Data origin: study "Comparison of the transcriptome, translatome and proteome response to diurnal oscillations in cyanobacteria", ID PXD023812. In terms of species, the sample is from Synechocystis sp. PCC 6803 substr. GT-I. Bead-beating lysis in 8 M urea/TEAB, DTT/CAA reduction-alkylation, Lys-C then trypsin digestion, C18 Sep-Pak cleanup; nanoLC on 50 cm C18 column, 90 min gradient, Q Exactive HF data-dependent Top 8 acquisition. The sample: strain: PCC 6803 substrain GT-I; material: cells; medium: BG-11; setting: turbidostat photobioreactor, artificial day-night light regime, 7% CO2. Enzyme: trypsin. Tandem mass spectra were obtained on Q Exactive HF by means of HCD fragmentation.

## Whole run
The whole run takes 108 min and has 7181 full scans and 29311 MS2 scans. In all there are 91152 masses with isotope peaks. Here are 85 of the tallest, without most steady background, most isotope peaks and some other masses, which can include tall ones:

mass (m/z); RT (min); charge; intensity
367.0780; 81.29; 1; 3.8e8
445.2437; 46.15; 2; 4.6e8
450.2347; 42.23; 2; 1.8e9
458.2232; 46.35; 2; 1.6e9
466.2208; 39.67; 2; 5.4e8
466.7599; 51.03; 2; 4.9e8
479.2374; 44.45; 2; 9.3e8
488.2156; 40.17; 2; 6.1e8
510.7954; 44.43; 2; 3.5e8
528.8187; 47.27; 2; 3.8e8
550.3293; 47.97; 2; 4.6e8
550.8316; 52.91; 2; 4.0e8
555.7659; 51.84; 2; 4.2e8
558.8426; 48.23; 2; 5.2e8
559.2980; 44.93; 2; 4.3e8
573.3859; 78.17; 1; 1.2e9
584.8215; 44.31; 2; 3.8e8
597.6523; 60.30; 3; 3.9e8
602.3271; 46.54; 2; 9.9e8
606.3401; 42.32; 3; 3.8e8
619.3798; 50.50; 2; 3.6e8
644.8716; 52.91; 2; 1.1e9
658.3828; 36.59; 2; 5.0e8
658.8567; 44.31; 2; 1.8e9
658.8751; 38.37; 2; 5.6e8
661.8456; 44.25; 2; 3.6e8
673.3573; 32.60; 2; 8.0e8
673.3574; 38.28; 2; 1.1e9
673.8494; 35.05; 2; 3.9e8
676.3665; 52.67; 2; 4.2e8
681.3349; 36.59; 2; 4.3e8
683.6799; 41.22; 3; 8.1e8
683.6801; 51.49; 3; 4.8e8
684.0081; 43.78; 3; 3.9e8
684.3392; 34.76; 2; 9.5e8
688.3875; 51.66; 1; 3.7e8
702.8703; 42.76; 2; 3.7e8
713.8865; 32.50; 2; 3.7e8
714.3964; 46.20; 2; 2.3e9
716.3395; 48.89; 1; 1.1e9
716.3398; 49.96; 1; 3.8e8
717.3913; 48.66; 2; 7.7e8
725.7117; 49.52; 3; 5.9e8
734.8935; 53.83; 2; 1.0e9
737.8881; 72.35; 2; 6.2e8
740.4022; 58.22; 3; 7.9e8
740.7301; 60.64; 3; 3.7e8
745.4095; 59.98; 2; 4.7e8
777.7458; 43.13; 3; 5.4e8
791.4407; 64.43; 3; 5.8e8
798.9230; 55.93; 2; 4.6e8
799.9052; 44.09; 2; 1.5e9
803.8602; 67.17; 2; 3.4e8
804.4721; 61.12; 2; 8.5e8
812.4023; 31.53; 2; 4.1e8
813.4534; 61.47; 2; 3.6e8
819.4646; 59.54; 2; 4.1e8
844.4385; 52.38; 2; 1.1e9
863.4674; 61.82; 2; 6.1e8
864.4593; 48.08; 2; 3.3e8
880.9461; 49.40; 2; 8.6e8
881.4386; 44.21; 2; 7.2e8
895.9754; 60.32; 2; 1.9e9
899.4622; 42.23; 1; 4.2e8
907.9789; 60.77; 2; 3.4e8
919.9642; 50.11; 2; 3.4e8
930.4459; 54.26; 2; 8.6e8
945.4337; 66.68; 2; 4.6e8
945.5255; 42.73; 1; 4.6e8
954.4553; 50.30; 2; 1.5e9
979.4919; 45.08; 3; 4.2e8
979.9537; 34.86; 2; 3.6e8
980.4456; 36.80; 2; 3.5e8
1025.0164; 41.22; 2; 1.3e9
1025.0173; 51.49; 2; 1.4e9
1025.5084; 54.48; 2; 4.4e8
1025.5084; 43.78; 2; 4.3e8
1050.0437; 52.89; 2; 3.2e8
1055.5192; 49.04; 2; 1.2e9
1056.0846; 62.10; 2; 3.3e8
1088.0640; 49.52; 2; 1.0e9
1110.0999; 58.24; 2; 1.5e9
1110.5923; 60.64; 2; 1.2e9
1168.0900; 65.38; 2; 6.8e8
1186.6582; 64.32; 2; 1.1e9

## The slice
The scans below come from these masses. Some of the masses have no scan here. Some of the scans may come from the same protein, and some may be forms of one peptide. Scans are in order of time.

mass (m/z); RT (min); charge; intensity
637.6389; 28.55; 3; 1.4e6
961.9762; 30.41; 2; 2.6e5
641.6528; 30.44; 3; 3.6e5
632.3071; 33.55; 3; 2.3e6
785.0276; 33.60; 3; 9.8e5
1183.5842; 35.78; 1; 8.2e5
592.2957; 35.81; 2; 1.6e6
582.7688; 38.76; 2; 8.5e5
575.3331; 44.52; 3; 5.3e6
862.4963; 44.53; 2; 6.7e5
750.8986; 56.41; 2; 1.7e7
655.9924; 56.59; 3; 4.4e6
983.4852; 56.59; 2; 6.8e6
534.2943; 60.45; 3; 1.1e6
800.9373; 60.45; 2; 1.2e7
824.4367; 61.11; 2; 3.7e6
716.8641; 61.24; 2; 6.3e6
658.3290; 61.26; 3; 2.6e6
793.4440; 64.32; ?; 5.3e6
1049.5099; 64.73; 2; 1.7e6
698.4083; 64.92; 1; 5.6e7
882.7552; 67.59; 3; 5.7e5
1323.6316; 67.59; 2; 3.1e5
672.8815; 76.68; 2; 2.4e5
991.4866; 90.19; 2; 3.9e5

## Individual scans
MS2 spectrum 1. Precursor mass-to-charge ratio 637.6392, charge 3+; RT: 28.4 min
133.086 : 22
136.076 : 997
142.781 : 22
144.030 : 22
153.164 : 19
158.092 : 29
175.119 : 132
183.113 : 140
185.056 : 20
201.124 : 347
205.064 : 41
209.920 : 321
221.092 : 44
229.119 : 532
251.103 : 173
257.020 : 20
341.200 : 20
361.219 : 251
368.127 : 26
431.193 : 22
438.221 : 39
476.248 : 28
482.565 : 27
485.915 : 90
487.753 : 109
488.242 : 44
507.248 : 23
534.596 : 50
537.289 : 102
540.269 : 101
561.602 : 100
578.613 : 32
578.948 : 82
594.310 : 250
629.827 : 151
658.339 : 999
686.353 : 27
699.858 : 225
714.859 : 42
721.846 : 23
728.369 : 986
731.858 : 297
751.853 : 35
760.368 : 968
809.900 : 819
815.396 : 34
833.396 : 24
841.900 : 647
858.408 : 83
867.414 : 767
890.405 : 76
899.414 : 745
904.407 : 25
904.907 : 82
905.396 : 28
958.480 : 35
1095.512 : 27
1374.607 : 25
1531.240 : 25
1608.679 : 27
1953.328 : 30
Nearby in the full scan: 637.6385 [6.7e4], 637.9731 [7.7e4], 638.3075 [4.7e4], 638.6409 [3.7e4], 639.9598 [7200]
Hits:
- IDYGM(+15.99)GANVVNREDVSR, very high
Protein: Cation or drug efflux system protein (slr0794, Q55935)
Interpreted peaks: Imm-Y = 136.076, y1-NH3 = 158.092, y1 = 175.119, a2 = 201.124, int(GM(+15.99)) = 205.064, int(YG) = 221.092, b2 = 229.119, y3 = 361.219, int(YGM(+15.99)) = 368.127, b4-H2O = 431.193, y7++ = 438.221, y4 = 476.248, y8++ = 487.753, y14+++ = 507.248, y9++ = 537.289, y15+++ = 561.602, y10++ = 594.310, y11++ = 629.827, y12++ = 658.339, y13-CH4SO++ = 699.858, y14-CH4SO++ = 728.369, y13++ = 731.858, y14-NH3++ = 751.853, y14++ = 760.368, y15-CH4SO++ = 809.900, y15++ = 841.900, y7-NH3 = 858.408, y16-CH4SO++ = 867.414, y16-H2O++ = 890.405, y16++ = 899.414

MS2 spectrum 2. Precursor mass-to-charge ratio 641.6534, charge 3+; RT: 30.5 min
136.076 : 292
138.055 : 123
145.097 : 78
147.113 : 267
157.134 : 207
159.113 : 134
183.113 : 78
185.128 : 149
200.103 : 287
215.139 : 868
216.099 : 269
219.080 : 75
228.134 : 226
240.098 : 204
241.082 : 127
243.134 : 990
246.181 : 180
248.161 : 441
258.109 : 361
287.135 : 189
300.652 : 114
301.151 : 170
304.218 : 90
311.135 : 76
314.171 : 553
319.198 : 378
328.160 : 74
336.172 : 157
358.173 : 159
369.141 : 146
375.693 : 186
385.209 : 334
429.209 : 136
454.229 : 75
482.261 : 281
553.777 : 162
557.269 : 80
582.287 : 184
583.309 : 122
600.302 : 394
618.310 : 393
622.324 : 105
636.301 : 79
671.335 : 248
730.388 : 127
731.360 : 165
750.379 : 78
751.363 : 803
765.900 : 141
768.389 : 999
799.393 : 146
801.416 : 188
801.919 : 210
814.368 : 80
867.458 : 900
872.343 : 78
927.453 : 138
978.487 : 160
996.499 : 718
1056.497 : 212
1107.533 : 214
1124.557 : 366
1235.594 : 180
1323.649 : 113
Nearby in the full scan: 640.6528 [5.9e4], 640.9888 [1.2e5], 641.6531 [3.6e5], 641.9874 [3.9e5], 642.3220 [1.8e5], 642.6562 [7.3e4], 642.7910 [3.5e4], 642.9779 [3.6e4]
Hits:
- LEAASQAQQEVQGTYATK, very high
Protein: Chromosome partition protein Smc (smc, P73340)
Interpreted peaks: Imm-Y = 136.076, y1 = 147.113, int(QA) = 200.103, a2 = 215.139, int(SQ) = 216.099, int(VQ) = 228.134, int(QE-H2O) = 240.098, b2 = 243.134, y2 = 248.161, int(QE) = 258.109, int(ASQ) = 287.135, b3 = 314.171, y3 = 319.198, int(QAQ) = 328.160, int(AASQ) = 358.173, y7-H2O++ = 375.693, b4 = 385.209, b5-H2O = 454.229, y4 = 482.261, y10-H2O++ = 553.777, b6-H2O = 582.287, y5 = 583.309, b6 = 600.302, y6-H2O = 622.324, b7 = 671.335, y7-H2O = 750.379, y7-NH3 = 751.363, y7 = 768.389, b8 = 799.393, y8 = 867.458, b9 = 927.453, y9-H2O = 978.487, y9 = 996.499, b10 = 1056.497, y10-NH3 = 1107.533, y10 = 1124.557, y11-NH3 = 1235.594, y12 = 1323.649

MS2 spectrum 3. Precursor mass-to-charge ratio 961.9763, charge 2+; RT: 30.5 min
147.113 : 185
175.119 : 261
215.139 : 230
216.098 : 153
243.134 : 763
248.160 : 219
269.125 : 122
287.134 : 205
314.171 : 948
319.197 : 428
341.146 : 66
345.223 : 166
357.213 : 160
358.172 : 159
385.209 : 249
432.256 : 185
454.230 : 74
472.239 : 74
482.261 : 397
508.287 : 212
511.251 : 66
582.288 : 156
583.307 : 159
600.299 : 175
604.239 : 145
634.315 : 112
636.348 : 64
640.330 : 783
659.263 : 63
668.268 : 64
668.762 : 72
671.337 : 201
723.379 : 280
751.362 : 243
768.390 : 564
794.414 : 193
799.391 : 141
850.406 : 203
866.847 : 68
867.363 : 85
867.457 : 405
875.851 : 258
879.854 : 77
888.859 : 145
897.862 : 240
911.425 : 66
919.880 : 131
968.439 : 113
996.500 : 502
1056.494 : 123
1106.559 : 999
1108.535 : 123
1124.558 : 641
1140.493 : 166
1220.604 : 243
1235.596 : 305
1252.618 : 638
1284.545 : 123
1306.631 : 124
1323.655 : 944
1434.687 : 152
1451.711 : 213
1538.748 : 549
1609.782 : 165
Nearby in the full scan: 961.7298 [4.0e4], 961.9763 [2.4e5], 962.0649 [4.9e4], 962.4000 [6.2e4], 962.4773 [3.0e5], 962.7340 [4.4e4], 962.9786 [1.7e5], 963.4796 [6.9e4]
The same neutral mass as scan 2, in a different charge state and at about the same time. Shared peaks include scan 2's y3, y4, y5, y7, y8, y9, y10 and y12.
Hits:
- LEAASQAQQEVQGTYATK, very high
Protein: Chromosome partition protein Smc (smc, P73340)
Interpreted peaks: y1 = 147.113, a2 = 215.139, int(SQ) = 216.098, b2 = 243.134, y2 = 248.160, int(ASQ-H2O) = 269.125, int(ASQ) = 287.134, b3 = 314.171, y3 = 319.197, a4 = 357.213, int(AASQ) = 358.172, b4 = 385.209, b5-H2O = 454.230, b5 = 472.239, y4 = 482.261, b6-H2O = 582.288, y5 = 583.307, b6 = 600.299, y6 = 640.330, b7 = 671.337, y7-NH3 = 751.362, y7 = 768.390, b8 = 799.391, y8 = 867.457, y9 = 996.500, b10 = 1056.494, y10 = 1124.558, y11-NH3 = 1235.596, y11 = 1252.618, y12-NH3 = 1306.631, y12 = 1323.655, y13-NH3 = 1434.687, y13 = 1451.711, y14 = 1538.748, y15 = 1609.782

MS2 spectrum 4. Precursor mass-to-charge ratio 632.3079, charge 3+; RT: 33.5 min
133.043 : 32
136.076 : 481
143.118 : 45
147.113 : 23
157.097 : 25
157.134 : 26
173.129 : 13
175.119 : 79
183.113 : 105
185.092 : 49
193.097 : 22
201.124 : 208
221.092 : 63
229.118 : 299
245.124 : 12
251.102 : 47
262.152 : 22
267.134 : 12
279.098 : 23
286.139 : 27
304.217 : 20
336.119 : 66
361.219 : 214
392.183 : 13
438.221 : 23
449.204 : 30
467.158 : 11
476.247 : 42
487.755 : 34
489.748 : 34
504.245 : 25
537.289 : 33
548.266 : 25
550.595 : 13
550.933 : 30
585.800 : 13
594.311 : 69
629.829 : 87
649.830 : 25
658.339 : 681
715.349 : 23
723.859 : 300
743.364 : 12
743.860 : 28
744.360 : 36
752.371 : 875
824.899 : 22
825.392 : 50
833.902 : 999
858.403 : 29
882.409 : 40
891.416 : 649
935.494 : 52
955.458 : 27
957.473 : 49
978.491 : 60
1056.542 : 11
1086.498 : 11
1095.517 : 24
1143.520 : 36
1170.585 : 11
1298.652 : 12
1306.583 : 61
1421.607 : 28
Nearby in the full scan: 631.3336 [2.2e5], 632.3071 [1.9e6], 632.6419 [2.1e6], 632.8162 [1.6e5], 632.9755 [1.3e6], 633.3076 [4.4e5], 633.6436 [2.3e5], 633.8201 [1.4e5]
Against scan 1, this peptide measures about 15.99 Da lighter. The peaks in common include scan 1's y3, y4, y7++, y8++, y9++, y10++, y11++ and y12++. Moved by the same mass, divided by the ion's charge: that scan's y13++ to 723.859, y14++ to 752.371, y15++ to 833.902, y16++ to 891.416.
Hits:
- IDYGMGANVVNREDVSR, very high
Protein: Cation or drug efflux system protein (slr0794, Q55935)
Interpreted peaks: Imm-Y = 136.076, y1 = 175.119, int(YG-CO) = 193.097, a2 = 201.124, int(YG) = 221.092, b2 = 229.118, y2-NH3 = 245.124, int(DY-CO) = 251.102, y2 = 262.152, int(DY) = 279.098, int(DYG) = 336.119, y3 = 361.219, b3 = 392.183, y7++ = 438.221, b4 = 449.204, int(DYGM) = 467.158, y4 = 476.247, y8++ = 487.755, y9++ = 537.289, y10-NH3++ = 585.800, y10++ = 594.311, y11++ = 629.829, y12-NH3++ = 649.830, y12++ = 658.339, y13-NH3++ = 715.349, y13++ = 723.859, y14-H2O++ = 743.364, y14-NH3++ = 743.860, y6-NH3 = 744.360, y14++ = 752.371, y15-H2O++ = 824.899, y15-NH3++ = 825.392, y15++ = 833.902, y7-NH3 = 858.403, y16-H2O++ = 882.409, y16++ = 891.416, y8-NH3 = 957.473, y9-NH3 = 1056.542, y10-NH3 = 1170.585, y12-NH3 = 1298.652

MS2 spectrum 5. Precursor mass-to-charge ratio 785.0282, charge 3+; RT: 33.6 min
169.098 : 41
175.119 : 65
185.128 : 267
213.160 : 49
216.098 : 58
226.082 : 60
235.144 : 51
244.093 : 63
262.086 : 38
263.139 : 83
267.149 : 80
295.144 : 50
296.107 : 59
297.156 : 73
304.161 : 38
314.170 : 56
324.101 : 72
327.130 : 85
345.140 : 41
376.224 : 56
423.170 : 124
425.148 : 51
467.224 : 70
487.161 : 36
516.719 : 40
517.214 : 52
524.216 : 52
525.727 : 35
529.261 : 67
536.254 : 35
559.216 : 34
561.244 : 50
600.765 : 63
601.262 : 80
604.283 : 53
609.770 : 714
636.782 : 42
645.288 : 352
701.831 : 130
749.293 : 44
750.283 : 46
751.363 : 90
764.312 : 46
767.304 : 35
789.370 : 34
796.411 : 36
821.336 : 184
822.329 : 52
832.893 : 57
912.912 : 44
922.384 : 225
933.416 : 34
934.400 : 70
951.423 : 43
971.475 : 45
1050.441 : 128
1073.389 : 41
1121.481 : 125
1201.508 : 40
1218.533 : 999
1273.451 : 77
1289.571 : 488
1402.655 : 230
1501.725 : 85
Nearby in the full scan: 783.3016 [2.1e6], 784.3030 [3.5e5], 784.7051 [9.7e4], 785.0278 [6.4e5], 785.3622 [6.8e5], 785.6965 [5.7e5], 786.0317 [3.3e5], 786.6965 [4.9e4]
Hits:
- AIENTC(+57.02)YVIAPAQTGC(+57.02)HYER, very high
Protein: Deaminated glutathione amidase (sll0601, P55175)
Interpreted peaks: int(AP) = 169.098, y1 = 175.119, b2 = 185.128, int(VI) = 213.160, int(NT) = 216.098, int(EN-H2O) = 226.082, int(YV-CO) = 235.144, int(EN) = 244.093, int(TC(+57.02)) = 262.086, int(YV) = 263.139, int(C(+57.02)Y-CO) = 296.107, int(PAQ) = 297.156, y2 = 304.161, b3 = 314.170, int(C(+57.02)Y) = 324.101, int(ENT-H2O) = 327.130, int(ENT) = 345.140, int(YVI) = 376.224, int(C(+57.02)YV) = 423.170, int(TC(+57.02)Y) = 425.148, y3 = 467.224, y8-H2O++ = 516.719, y8-NH3++ = 517.214, int(TC(+57.02)YV) = 524.216, y8++ = 525.727, b5 = 529.261, int(C(+57.02)YVI) = 536.254, y9++ = 561.244, y10-H2O++ = 600.765, y10-NH3++ = 601.262, y4 = 604.283, y10++ = 609.770, y11++ = 645.288, y12++ = 701.831, y13++ = 751.363, y5 = 764.312, y6 = 821.336, y14++ = 832.893, y15++ = 912.912, y7 = 922.384, b8-H2O = 933.416, b8-NH3 = 934.400, b8 = 951.423, y8 = 1050.441, y9 = 1121.481, y10-NH3 = 1201.508, y10 = 1218.533, y11 = 1289.571, y12 = 1402.655, y13 = 1501.725

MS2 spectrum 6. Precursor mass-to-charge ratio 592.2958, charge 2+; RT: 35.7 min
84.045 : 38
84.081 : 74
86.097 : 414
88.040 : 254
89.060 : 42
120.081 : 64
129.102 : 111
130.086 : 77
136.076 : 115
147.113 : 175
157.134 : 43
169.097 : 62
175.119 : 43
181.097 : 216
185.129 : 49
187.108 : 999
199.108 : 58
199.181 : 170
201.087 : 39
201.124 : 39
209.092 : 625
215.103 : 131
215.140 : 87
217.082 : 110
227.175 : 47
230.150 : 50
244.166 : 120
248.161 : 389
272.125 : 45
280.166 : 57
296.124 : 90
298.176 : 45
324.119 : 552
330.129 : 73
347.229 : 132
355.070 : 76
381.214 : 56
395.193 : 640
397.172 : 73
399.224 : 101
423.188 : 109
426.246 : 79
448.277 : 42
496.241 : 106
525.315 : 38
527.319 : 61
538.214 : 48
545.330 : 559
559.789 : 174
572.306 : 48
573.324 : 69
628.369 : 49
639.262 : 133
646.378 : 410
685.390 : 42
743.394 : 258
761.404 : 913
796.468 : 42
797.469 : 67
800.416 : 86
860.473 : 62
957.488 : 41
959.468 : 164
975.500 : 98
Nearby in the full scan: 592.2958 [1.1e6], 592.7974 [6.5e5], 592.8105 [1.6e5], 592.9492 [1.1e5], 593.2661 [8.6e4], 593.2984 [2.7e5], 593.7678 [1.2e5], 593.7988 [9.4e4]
Hits:
- (-17.03)-QPDVDTPTVTK, very high
Protein: Cation or drug efflux system protein (slr0794, Q55935)
Interpreted peaks: a1 = 84.045, Imm-K-NH3 = 84.081, Imm-D = 88.040, y1-H2O = 129.102, y1-NH3 = 130.086, y1 = 147.113, a2 = 181.097, int(DV-CO) = 187.108, int(TP) = 199.108, int(TV) = 201.124, b2 = 209.092, int(DV) = 215.103, int(DT) = 217.082, y2-H2O = 230.150, y2 = 248.161, int(PTV-H2O) = 280.166, a3 = 296.124, int(PTV) = 298.176, b3 = 324.119, int(DVD) = 330.129, y3 = 347.229, a4 = 395.193, int(TPTV) = 399.224, b4 = 423.188, y4 = 448.277, y5-H2O = 527.319, b5 = 538.214, y5 = 545.330, y6-H2O = 628.369, b6 = 639.262, y6 = 646.378, y7-H2O = 743.394, y7 = 761.404, y8 = 860.473, y9-H2O = 957.488, y9 = 975.500

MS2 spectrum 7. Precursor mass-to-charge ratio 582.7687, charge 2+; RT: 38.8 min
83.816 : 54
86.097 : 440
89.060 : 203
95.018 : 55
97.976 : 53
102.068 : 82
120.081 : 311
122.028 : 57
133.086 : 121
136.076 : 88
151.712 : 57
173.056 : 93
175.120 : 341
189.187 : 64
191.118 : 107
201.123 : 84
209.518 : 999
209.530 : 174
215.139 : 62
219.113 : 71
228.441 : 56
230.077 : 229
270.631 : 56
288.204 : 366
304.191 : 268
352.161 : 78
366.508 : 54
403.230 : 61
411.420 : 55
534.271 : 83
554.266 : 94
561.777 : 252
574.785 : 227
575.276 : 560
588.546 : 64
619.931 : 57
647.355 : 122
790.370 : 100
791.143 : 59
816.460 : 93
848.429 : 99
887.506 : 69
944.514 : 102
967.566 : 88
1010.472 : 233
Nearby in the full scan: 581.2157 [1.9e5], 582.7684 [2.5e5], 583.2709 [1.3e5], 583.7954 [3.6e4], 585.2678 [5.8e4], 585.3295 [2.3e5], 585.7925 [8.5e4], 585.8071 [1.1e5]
Hits:
- DGGSSNLMDLR, very high
Protein: Cation or drug efflux system protein (slr0794, Q55935)
Interpreted peaks: Imm-L/I = 86.097, b2 = 173.056, y1 = 175.120, b3 = 230.077, y2 = 288.204, y3 = 403.230, y4 = 534.271, y5 = 647.355, y7 = 848.429

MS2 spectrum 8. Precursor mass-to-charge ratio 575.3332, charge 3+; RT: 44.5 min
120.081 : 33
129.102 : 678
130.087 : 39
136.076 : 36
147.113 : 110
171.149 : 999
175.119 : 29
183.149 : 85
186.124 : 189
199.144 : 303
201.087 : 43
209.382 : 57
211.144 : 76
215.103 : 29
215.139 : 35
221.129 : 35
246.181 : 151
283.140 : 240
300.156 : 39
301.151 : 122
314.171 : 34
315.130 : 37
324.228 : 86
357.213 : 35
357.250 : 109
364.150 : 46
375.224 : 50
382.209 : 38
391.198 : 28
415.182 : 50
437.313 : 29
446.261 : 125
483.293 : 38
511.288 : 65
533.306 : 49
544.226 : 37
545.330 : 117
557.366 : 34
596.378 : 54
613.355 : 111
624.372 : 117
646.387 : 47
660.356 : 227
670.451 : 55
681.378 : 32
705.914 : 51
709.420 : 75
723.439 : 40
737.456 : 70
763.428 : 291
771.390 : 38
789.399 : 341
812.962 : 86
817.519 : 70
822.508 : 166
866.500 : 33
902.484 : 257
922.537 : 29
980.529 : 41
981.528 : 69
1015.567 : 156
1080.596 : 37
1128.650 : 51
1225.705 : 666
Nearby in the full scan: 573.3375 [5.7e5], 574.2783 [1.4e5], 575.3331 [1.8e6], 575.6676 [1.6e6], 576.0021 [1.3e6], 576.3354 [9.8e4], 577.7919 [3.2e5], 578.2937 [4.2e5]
Hits:
- VVDGKPILLEDVAEVK, very high
Protein: Cation or drug efflux system protein (slr0794, Q55935)
Interpreted peaks: y1-H2O = 129.102, y1-NH3 = 130.087, y1 = 147.113, a2 = 171.149, int(PI-CO) = 183.149, int(GK) = 186.124, b2 = 199.144, int(AE) = 201.087, int(PI) = 211.144, int(VD) = 215.103, y2 = 246.181, int(VAE) = 300.156, int(DGK) = 301.151, b3 = 314.171, int(PIL) = 324.228, y3-H2O = 357.213, y3 = 375.224, int(EDVA) = 415.182, int(PILL) = 437.313, y4 = 446.261, y5 = 545.330, y11++ = 613.355, y6 = 660.356, int(PILLED) = 681.378, y13++ = 705.914, b7 = 709.420, y14++ = 763.428, y7-H2O = 771.390, y7 = 789.399, y15++ = 812.962, b8 = 822.508, y8 = 902.484, y9 = 1015.567, y10 = 1128.650, y11 = 1225.705
Looks chimeric with: SGSTFITVPLK, charge 2, m/z 575.33; its peaks: y3 = 357.250, y5 = 557.366, y6 = 670.451, y7 = 817.519

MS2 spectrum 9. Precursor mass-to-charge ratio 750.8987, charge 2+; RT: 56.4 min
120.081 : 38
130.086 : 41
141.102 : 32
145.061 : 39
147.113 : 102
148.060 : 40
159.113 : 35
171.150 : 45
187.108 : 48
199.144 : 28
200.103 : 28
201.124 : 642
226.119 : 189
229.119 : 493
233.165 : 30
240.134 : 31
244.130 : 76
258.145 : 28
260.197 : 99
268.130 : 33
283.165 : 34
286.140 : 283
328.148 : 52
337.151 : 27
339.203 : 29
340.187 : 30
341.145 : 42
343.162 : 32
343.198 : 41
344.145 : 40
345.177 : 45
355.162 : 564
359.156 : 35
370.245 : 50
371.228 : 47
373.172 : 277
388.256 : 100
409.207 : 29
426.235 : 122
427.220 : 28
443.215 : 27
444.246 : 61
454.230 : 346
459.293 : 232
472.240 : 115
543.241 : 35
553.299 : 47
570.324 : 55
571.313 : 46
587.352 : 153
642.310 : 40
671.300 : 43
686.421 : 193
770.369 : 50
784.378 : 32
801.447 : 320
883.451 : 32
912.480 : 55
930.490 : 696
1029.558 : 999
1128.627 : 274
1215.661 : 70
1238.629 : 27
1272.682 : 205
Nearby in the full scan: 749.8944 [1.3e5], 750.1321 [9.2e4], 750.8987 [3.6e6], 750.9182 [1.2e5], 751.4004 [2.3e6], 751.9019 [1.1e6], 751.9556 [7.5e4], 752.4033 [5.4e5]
Hits:
- DLGSVVEDVQAQIK, very high
Protein: Cation or drug efflux system protein (slr0794, Q55935)
Interpreted peaks: y1-NH3 = 130.086, int(GS) = 145.061, y1 = 147.113, int(SV-CO) = 159.113, int(VV-CO) = 171.150, int(SV) = 187.108, int(VV) = 199.144, int(QA) = 200.103, a2 = 201.124, int(GSV-H2O) = 226.119, b2 = 229.119, int(GSV) = 244.130, a3 = 258.145, y2 = 260.197, b3-H2O = 268.130, b3 = 286.140, int(DVQ) = 343.162, int(GSVV) = 343.198, int(VED) = 344.145, a4 = 345.177, b4-H2O = 355.162, y3-H2O = 370.245, y3-NH3 = 371.228, b4 = 373.172, y3 = 388.256, int(VVED) = 443.215, a5 = 444.246, b5-H2O = 454.230, y4 = 459.293, b5 = 472.240, b6-H2O = 553.299, y5-NH3 = 570.324, b6 = 571.313, y5 = 587.352, y6 = 686.421, y7 = 801.447, y8-H2O = 912.480, y8 = 930.490, y9 = 1029.558, y10 = 1128.627, y11 = 1215.661, y12 = 1272.682

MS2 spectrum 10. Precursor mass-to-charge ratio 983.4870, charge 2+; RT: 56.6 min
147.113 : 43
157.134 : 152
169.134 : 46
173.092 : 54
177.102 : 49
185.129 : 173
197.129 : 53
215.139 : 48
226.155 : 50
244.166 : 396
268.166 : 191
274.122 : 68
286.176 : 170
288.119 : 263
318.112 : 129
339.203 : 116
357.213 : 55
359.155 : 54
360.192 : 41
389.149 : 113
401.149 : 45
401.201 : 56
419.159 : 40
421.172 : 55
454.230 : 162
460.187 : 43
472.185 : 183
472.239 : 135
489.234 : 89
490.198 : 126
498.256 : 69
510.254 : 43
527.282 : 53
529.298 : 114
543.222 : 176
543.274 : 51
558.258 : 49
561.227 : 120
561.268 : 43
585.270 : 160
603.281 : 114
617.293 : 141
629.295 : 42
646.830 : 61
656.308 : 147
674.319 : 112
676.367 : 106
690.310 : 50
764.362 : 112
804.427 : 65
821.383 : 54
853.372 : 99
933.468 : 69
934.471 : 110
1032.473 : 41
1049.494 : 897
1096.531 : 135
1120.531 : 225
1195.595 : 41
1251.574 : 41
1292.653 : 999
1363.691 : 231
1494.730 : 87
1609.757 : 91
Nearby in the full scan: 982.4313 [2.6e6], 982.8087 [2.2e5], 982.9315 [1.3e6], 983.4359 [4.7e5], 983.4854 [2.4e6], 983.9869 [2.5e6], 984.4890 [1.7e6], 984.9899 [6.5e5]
Hits:
- ALTADMAPVYEQFGLDPK, very high
Protein: Photosystem II assembly factor Ycf39 (ycf39, P74429)
Interpreted peaks: y1 = 147.113, a2 = 157.134, int(PV-CO) = 169.134, int(TA) = 173.092, b2 = 185.129, int(PV) = 197.129, int(LT) = 215.139, y2-H2O = 226.155, y2 = 244.166, b3-H2O = 268.166, b3 = 286.176, int(TAD) = 288.119, int(ADM) = 318.112, b4-H2O = 339.203, b4 = 357.213, int(PVY) = 360.192, int(ADMA) = 389.149, int(LTAD) = 401.201, int(TADM) = 419.159, int(YEQ) = 421.172, b5-H2O = 454.230, b5 = 472.239, int(PVYE) = 489.234, y5 = 529.298, b6-H2O = 585.270, b6 = 603.281, int(PVYEQ) = 617.293, y11++ = 646.830, b7-H2O = 656.308, b7 = 674.319, y6 = 676.367, int(PVYEQF) = 764.362, y7 = 804.427, y8 = 933.468, y9 = 1096.531, y10 = 1195.595, y11 = 1292.653, y12 = 1363.691, y13 = 1494.730, y14 = 1609.757

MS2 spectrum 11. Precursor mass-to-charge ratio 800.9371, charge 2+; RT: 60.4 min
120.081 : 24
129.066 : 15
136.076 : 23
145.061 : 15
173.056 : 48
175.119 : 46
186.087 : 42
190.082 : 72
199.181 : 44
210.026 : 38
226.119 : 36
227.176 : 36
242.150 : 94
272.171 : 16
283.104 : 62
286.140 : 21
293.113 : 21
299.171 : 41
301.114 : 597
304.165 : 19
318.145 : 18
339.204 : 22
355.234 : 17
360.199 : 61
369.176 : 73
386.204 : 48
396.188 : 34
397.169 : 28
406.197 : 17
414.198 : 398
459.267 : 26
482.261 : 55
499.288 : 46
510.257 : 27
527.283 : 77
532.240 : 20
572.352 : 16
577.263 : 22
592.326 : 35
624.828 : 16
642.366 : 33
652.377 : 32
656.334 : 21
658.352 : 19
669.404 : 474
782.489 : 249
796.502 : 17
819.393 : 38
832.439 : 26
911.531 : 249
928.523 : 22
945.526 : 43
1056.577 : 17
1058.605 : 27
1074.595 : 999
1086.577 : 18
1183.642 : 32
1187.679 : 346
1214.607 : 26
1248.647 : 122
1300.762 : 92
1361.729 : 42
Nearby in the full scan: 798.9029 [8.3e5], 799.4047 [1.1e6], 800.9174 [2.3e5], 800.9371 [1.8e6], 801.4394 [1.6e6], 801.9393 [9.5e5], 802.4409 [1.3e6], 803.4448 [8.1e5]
Hits:
- DGQLIYELPLVNAR, very high
Protein: WD repeat-containing protein slr1409 (slr1409, P73594)
Interpreted peaks: Imm-Y = 136.076, a2 = 145.061, b2 = 173.056, y1 = 175.119, int(GQ) = 186.087, int(LI-CO) = 199.181, int(LI) = 227.176, int(QL) = 242.150, b3-H2O = 283.104, int(YE) = 293.113, int(GQL) = 299.171, b3 = 301.114, int(QLI) = 355.234, y3 = 360.199, a4 = 386.204, b4-H2O = 396.188, b4-NH3 = 397.169, int(IYE) = 406.197, b4 = 414.198, y4 = 459.267, a5 = 499.288, b5-NH3 = 510.257, b5 = 527.283, y5 = 572.352, y11-NH3++ = 642.366, y6-NH3 = 652.377, y6 = 669.404, y7 = 782.489, b7 = 819.393, y8 = 911.531, y9-H2O = 1056.577, y9 = 1074.595, y10 = 1187.679, y11 = 1300.762

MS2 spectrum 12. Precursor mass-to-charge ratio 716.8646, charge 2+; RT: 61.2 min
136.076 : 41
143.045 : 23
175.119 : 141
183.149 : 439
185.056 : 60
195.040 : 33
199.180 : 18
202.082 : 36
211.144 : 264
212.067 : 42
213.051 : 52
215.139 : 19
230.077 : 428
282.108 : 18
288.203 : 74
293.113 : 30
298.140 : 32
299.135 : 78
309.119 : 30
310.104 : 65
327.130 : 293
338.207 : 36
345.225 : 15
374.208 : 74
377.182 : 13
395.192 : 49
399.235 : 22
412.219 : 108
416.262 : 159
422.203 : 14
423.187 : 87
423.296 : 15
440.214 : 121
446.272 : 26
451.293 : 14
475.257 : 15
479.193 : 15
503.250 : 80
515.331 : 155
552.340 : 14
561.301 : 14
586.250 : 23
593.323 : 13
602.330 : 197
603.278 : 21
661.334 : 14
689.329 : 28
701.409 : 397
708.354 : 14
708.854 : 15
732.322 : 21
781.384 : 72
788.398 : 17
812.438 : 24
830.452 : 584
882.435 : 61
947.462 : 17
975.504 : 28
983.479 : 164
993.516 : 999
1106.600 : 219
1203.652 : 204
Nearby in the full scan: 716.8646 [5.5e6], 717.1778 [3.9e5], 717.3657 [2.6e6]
Hits:
- DNPLYEWVQIR, very high
Protein: Cation or drug efflux system protein (slr0794, Q55935)
Interpreted peaks: Imm-Y = 136.076, y1 = 175.119, int(PL-CO) = 183.149, a2 = 202.082, int(PL) = 211.144, b2-H2O = 212.067, b2-NH3 = 213.051, b2 = 230.077, y2 = 288.203, int(YE) = 293.113, a3 = 299.135, b3-H2O = 309.119, b3-NH3 = 310.104, b3 = 327.130, int(PLY) = 374.208, y3-NH3 = 399.235, a4 = 412.219, y3 = 416.262, b4-H2O = 422.203, b4-NH3 = 423.187, b4 = 440.214, int(YEW) = 479.193, int(PLYE) = 503.250, y4 = 515.331, b5-NH3 = 586.250, y9-H2O++ = 593.323, y9++ = 602.330, b5 = 603.278, int(PLYEW) = 689.329, y5 = 701.409, parent-NH3++ = 708.354, parent-NH3++ isotope = 708.854, b6 = 732.322, int(PLYEWV) = 788.398, y6-H2O = 812.438, y6 = 830.452, y7-H2O = 975.504, y7 = 993.516, y8 = 1106.600, y9 = 1203.652

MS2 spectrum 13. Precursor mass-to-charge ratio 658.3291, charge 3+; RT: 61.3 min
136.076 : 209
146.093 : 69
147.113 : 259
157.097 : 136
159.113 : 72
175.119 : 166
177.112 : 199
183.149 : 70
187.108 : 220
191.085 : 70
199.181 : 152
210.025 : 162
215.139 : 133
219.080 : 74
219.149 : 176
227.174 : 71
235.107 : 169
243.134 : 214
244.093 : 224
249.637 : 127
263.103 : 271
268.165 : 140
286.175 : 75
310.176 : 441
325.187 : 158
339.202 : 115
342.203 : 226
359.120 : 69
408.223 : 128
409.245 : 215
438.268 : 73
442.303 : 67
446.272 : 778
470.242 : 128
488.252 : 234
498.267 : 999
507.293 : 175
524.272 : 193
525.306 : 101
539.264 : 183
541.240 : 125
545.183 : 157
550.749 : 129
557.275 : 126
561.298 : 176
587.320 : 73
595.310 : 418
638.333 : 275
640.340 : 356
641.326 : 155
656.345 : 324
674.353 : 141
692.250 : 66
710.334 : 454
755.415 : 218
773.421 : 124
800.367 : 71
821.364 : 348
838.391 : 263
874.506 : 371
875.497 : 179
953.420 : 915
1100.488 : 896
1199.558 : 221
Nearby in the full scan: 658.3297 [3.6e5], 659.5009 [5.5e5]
Hits:
- VGLSMVSVVFDQDADVYK at M+1, very high
Protein: Cation or drug efflux system protein (slr0794, Q55935)
Interpreted peaks: Imm-Y = 136.076, y1 = 147.113, b2 = 157.097, int(VS-CO) = 159.113, int(VS) = 187.108, int(SM-CO) = 191.085, int(SM) = 219.080, int(FD-CO) = 235.107, int(DQ) = 244.093, int(FD) = 263.103, int(VSV-H2O) = 268.165, int(VSV) = 286.175, y2 = 310.176, b4-H2O = 339.202, int(DQD) = 359.120, y3 = 409.245, b5-H2O = 470.242, b5 = 488.252, y4 = 524.272, y9++ = 550.749, b6 = 587.320, y5 = 595.310, b7-H2O = 656.345, b7 = 674.353, y6 = 710.334, b8-H2O = 755.415, b8 = 773.421, y7-NH3 = 821.364, y7 = 838.391, y8 = 953.420, y9 = 1100.488, y10 = 1199.558

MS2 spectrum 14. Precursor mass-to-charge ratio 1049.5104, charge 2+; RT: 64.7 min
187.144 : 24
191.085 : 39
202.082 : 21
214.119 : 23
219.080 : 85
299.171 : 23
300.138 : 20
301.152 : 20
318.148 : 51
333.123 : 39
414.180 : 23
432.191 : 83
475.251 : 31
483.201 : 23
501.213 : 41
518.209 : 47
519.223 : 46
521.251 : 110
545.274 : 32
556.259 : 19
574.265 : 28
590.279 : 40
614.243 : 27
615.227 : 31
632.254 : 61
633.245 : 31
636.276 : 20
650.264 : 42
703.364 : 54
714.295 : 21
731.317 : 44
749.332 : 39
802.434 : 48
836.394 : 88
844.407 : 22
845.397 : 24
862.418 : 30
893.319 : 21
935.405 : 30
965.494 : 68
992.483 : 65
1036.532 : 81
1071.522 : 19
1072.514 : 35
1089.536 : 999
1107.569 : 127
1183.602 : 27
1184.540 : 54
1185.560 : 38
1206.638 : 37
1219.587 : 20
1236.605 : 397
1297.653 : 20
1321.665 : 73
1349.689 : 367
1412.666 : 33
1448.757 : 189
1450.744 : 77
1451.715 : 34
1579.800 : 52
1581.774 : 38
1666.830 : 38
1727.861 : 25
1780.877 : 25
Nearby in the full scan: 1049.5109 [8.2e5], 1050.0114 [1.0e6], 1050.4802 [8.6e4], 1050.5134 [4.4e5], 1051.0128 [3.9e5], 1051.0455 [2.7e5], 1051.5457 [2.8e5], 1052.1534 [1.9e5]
Hits:
- SMVNSMVLFPGVSLDMTNR, very high
Protein: Cation or drug efflux system protein (slr0794, Q55935)
Interpreted peaks: a2 = 191.085, int(NS) = 202.082, int(VN) = 214.119, b2 = 219.080, b3-H2O = 300.138, int(VNS) = 301.152, b3 = 318.148, int(NSM) = 333.123, b4-H2O = 414.180, b4 = 432.191, b5-H2O = 501.213, b5 = 519.223, y4 = 521.251, y10++ = 545.274, b6-H2O = 632.254, y5 = 636.276, b6 = 650.264, b7-H2O = 731.317, b7 = 749.332, y7 = 836.394, b8-H2O = 844.407, b8-NH3 = 845.397, b8 = 862.418, y9 = 992.483, y10-H2O = 1071.522, y10-NH3 = 1072.514, y10 = 1089.536, y11-NH3 = 1219.587, y11 = 1236.605, y12 = 1349.689, y13 = 1448.757, y14 = 1579.800, y15 = 1666.830, y16 = 1780.877
Looks chimeric with: ISDSDMEDVAAYVLDQAEK, charge 2, m/z 1049.98; its peaks: y4 = 475.251, b5 = 518.209, y5 = 590.279, y6 = 703.364, y7 = 802.434, b8 = 893.319, y8 = 965.494, y9 = 1036.532, y10 = 1107.569, y11 = 1206.638, y12 = 1321.665

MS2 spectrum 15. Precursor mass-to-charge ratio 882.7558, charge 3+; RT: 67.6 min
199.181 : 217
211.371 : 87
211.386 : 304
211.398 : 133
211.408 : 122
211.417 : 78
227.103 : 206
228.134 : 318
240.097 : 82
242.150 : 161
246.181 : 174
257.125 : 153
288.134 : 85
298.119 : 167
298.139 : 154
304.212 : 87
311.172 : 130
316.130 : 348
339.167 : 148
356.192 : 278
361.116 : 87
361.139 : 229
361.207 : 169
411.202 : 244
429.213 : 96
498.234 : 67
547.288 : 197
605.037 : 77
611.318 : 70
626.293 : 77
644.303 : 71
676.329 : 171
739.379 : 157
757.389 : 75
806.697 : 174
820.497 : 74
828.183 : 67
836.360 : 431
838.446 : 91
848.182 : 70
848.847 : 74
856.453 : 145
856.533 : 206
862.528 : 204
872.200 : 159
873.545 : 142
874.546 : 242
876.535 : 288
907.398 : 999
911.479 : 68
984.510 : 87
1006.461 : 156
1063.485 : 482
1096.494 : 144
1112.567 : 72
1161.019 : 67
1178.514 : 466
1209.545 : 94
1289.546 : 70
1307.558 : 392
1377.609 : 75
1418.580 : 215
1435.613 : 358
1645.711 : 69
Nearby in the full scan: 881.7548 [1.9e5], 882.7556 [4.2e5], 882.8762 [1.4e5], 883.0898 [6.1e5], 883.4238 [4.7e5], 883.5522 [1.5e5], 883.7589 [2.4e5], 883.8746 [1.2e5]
Hits:
- EWLQSIVQQVQEDGVAC(+57.02)EWDVK, very high
Protein: Universal stress protein Sll1388 (sll1388, P74148)
Interpreted peaks: int(VQ) = 228.134, int(LQ) = 242.150, y2 = 246.181, int(QQ) = 257.125, a2 = 288.134, b2-H2O = 298.119, b2 = 316.130, int(VQQ) = 356.192, int(AC(+57.02)E) = 361.116, y3 = 361.207, b3-H2O = 411.202, b3 = 429.213, y4 = 547.288, b5-H2O = 626.293, b5 = 644.303, y5 = 676.329, b6-H2O = 739.379, b6 = 757.389, y6 = 836.360, b7-H2O = 838.446, b7 = 856.453, y7 = 907.398, b8 = 984.510, y8 = 1006.461, y9 = 1063.485, b9 = 1112.567, y10 = 1178.514, y11-H2O = 1289.546, y11 = 1307.558, y12-NH3 = 1418.580, y12 = 1435.613, y14-NH3 = 1645.711

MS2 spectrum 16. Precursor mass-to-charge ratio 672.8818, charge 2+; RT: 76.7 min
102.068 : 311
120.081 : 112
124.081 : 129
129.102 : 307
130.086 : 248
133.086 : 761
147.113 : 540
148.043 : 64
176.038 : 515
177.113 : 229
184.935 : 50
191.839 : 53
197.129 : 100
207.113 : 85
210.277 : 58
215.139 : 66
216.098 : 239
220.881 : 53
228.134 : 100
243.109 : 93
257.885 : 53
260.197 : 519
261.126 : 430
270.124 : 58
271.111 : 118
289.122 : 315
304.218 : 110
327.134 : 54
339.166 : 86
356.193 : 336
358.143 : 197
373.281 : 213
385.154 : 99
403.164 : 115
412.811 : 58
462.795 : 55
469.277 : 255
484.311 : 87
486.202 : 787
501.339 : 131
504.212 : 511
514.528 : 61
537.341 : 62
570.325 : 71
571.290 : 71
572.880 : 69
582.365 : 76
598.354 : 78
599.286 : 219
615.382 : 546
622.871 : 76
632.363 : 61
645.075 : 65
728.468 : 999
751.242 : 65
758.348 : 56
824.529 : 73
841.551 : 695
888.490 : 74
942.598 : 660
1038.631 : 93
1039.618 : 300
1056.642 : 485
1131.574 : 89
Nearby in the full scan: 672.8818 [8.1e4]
Hits:
- (+27.99)-M(+15.99)LNTLLNQILK, high
Protein: Cation or drug efflux system protein (slr0794, Q55935)
Interpreted peaks: y1-H2O = 129.102, y1-NH3 = 130.086, y1 = 147.113, a1 = 148.043, b1 = 176.038, int(TL-H2O) = 197.129, int(TL) = 215.139, int(NT) = 216.098, int(LN) = 228.134, int(NQ) = 243.109, y2 = 260.197, a2 = 261.126, b2-H2O = 271.111, b2 = 289.122, b3-CH4SO = 339.166, int(LNQ) = 356.193, y3 = 373.281, b3-H2O = 385.154, b3 = 403.164, y8-H2O++ = 462.795, int(LLNQ) = 469.277, y4-NH3 = 484.311, b4-H2O = 486.202, y4 = 501.339, b4 = 504.212, y5-NH3 = 598.354, b5-H2O = 599.286, y5 = 615.382, y6 = 728.468, y7-NH3 = 824.529, y7 = 841.551, y8 = 942.598, y9-H2O = 1038.631, y9-NH3 = 1039.618, y9 = 1056.642

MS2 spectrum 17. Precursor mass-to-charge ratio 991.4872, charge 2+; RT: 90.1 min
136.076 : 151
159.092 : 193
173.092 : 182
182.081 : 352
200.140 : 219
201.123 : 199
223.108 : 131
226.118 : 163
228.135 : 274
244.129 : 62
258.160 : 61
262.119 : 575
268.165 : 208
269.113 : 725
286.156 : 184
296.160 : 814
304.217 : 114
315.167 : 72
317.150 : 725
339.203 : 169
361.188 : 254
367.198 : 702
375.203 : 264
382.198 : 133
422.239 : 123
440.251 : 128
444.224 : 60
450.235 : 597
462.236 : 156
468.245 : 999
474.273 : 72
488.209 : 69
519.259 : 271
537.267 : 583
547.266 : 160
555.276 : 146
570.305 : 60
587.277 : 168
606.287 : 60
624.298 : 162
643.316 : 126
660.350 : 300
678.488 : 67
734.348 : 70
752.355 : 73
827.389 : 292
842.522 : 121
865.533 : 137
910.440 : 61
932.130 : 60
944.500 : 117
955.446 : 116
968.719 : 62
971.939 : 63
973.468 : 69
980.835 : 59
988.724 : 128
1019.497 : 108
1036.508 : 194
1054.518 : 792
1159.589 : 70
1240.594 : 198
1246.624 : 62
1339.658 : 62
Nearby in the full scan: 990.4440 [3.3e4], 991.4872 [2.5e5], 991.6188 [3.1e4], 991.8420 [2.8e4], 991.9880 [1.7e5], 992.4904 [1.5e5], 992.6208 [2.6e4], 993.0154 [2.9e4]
Hits:
- (-17.03)-QLAATSSQGQVWVFNLSY, very high
Protein: WD repeat-containing protein slr1409 (slr1409, P73594)
Interpreted peaks: Imm-Y = 136.076, Imm-W = 159.092, int(AT) = 173.092, y1 = 182.081, int(QV-CO) = 200.140, int(LS) = 201.123, int(AAT-H2O) = 226.118, int(QV) = 228.135, int(AAT) = 244.129, int(VW-CO) = 258.160, int(FN) = 262.119, a3 = 268.165, y2 = 269.113, int(VW) = 286.156, b3 = 296.160, int(NLS) = 315.167, a4 = 339.203, int(VFN) = 361.188, b4 = 367.198, int(FNL) = 375.203, y3 = 382.198, a5 = 440.251, b5-H2O = 450.235, int(FNLS) = 462.236, b5 = 468.245, int(VFNL) = 474.273, b6-H2O = 537.267, int(WVFN) = 547.266, b6 = 555.276, b7-H2O = 624.298, b8-H2O = 752.355, b9 = 827.389, y7-H2O = 910.440, b10 = 955.446, b11-H2O = 1036.508, b11 = 1054.518, b12 = 1240.594, b13 = 1339.658

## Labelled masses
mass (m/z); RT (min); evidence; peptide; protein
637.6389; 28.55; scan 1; IDYGM(+15.99)GANVVNREDVSR; Cation or drug efflux system protein (Q55935)
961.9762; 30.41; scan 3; LEAASQAQQEVQGTYATK; smc
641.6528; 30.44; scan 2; LEAASQAQQEVQGTYATK; smc
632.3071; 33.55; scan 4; IDYGMGANVVNREDVSR; Cation or drug efflux system protein (Q55935)
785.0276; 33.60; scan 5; AIENTC(+57.02)YVIAPAQTGC(+57.02)HYER; sll0601
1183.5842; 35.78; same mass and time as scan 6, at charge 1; (-17.03)-QPDVDTPTVTK; Cation or drug efflux system protein (Q55935)
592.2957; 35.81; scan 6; (-17.03)-QPDVDTPTVTK; Cation or drug efflux system protein (Q55935)
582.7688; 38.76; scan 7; DGGSSNLMDLR; Cation or drug efflux system protein (Q55935)
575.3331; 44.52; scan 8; VVDGKPILLEDVAEVK; Cation or drug efflux system protein (Q55935)
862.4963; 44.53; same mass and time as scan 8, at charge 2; VVDGKPILLEDVAEVK; Cation or drug efflux system protein (Q55935)
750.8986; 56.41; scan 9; DLGSVVEDVQAQIK; Cation or drug efflux system protein (Q55935)
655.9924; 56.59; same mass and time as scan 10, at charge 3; ALTADMAPVYEQFGLDPK; ycf39
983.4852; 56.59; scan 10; ALTADMAPVYEQFGLDPK; ycf39
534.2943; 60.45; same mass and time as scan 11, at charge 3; DGQLIYELPLVNAR; slr1409
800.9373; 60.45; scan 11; DGQLIYELPLVNAR; slr1409
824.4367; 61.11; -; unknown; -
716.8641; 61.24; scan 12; DNPLYEWVQIR; Cation or drug efflux system protein (Q55935)
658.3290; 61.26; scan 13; VGLSMVSVVFDQDADVYK at M+1; Cation or drug efflux system protein (Q55935)
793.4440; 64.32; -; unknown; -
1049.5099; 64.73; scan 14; SMVNSMVLFPGVSLDMTNR; Cation or drug efflux system protein (Q55935)
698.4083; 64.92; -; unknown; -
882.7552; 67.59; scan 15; EWLQSIVQQVQEDGVAC(+57.02)EWDVK; sll1388
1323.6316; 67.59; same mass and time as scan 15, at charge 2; EWLQSIVQQVQEDGVAC(+57.02)EWDVK; sll1388
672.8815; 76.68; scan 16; (+27.99)-M(+15.99)LNTLLNQILK; Cation or drug efflux system protein (Q55935)
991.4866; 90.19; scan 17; (-17.03)-QLAATSSQGQVWVFNLSY; slr1409

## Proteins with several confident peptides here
- Scans 1, 4, 6, 7, 8, 9, 12, 13, 14 and 16: 9 peptides of Cation or drug efflux system protein (slr0794, Q55935). These scans cover residues 1-11, 92-109, 153-163, 256-271, 296-306, 568-586, 597-607, 800-816 and 828-841 of its 1054 residues.
- Scans 11 and 17: 2 peptides of WD repeat-containing protein slr1409 (slr1409, P73594). These scans cover residues 284-297 and 309-326 of its 326 residues.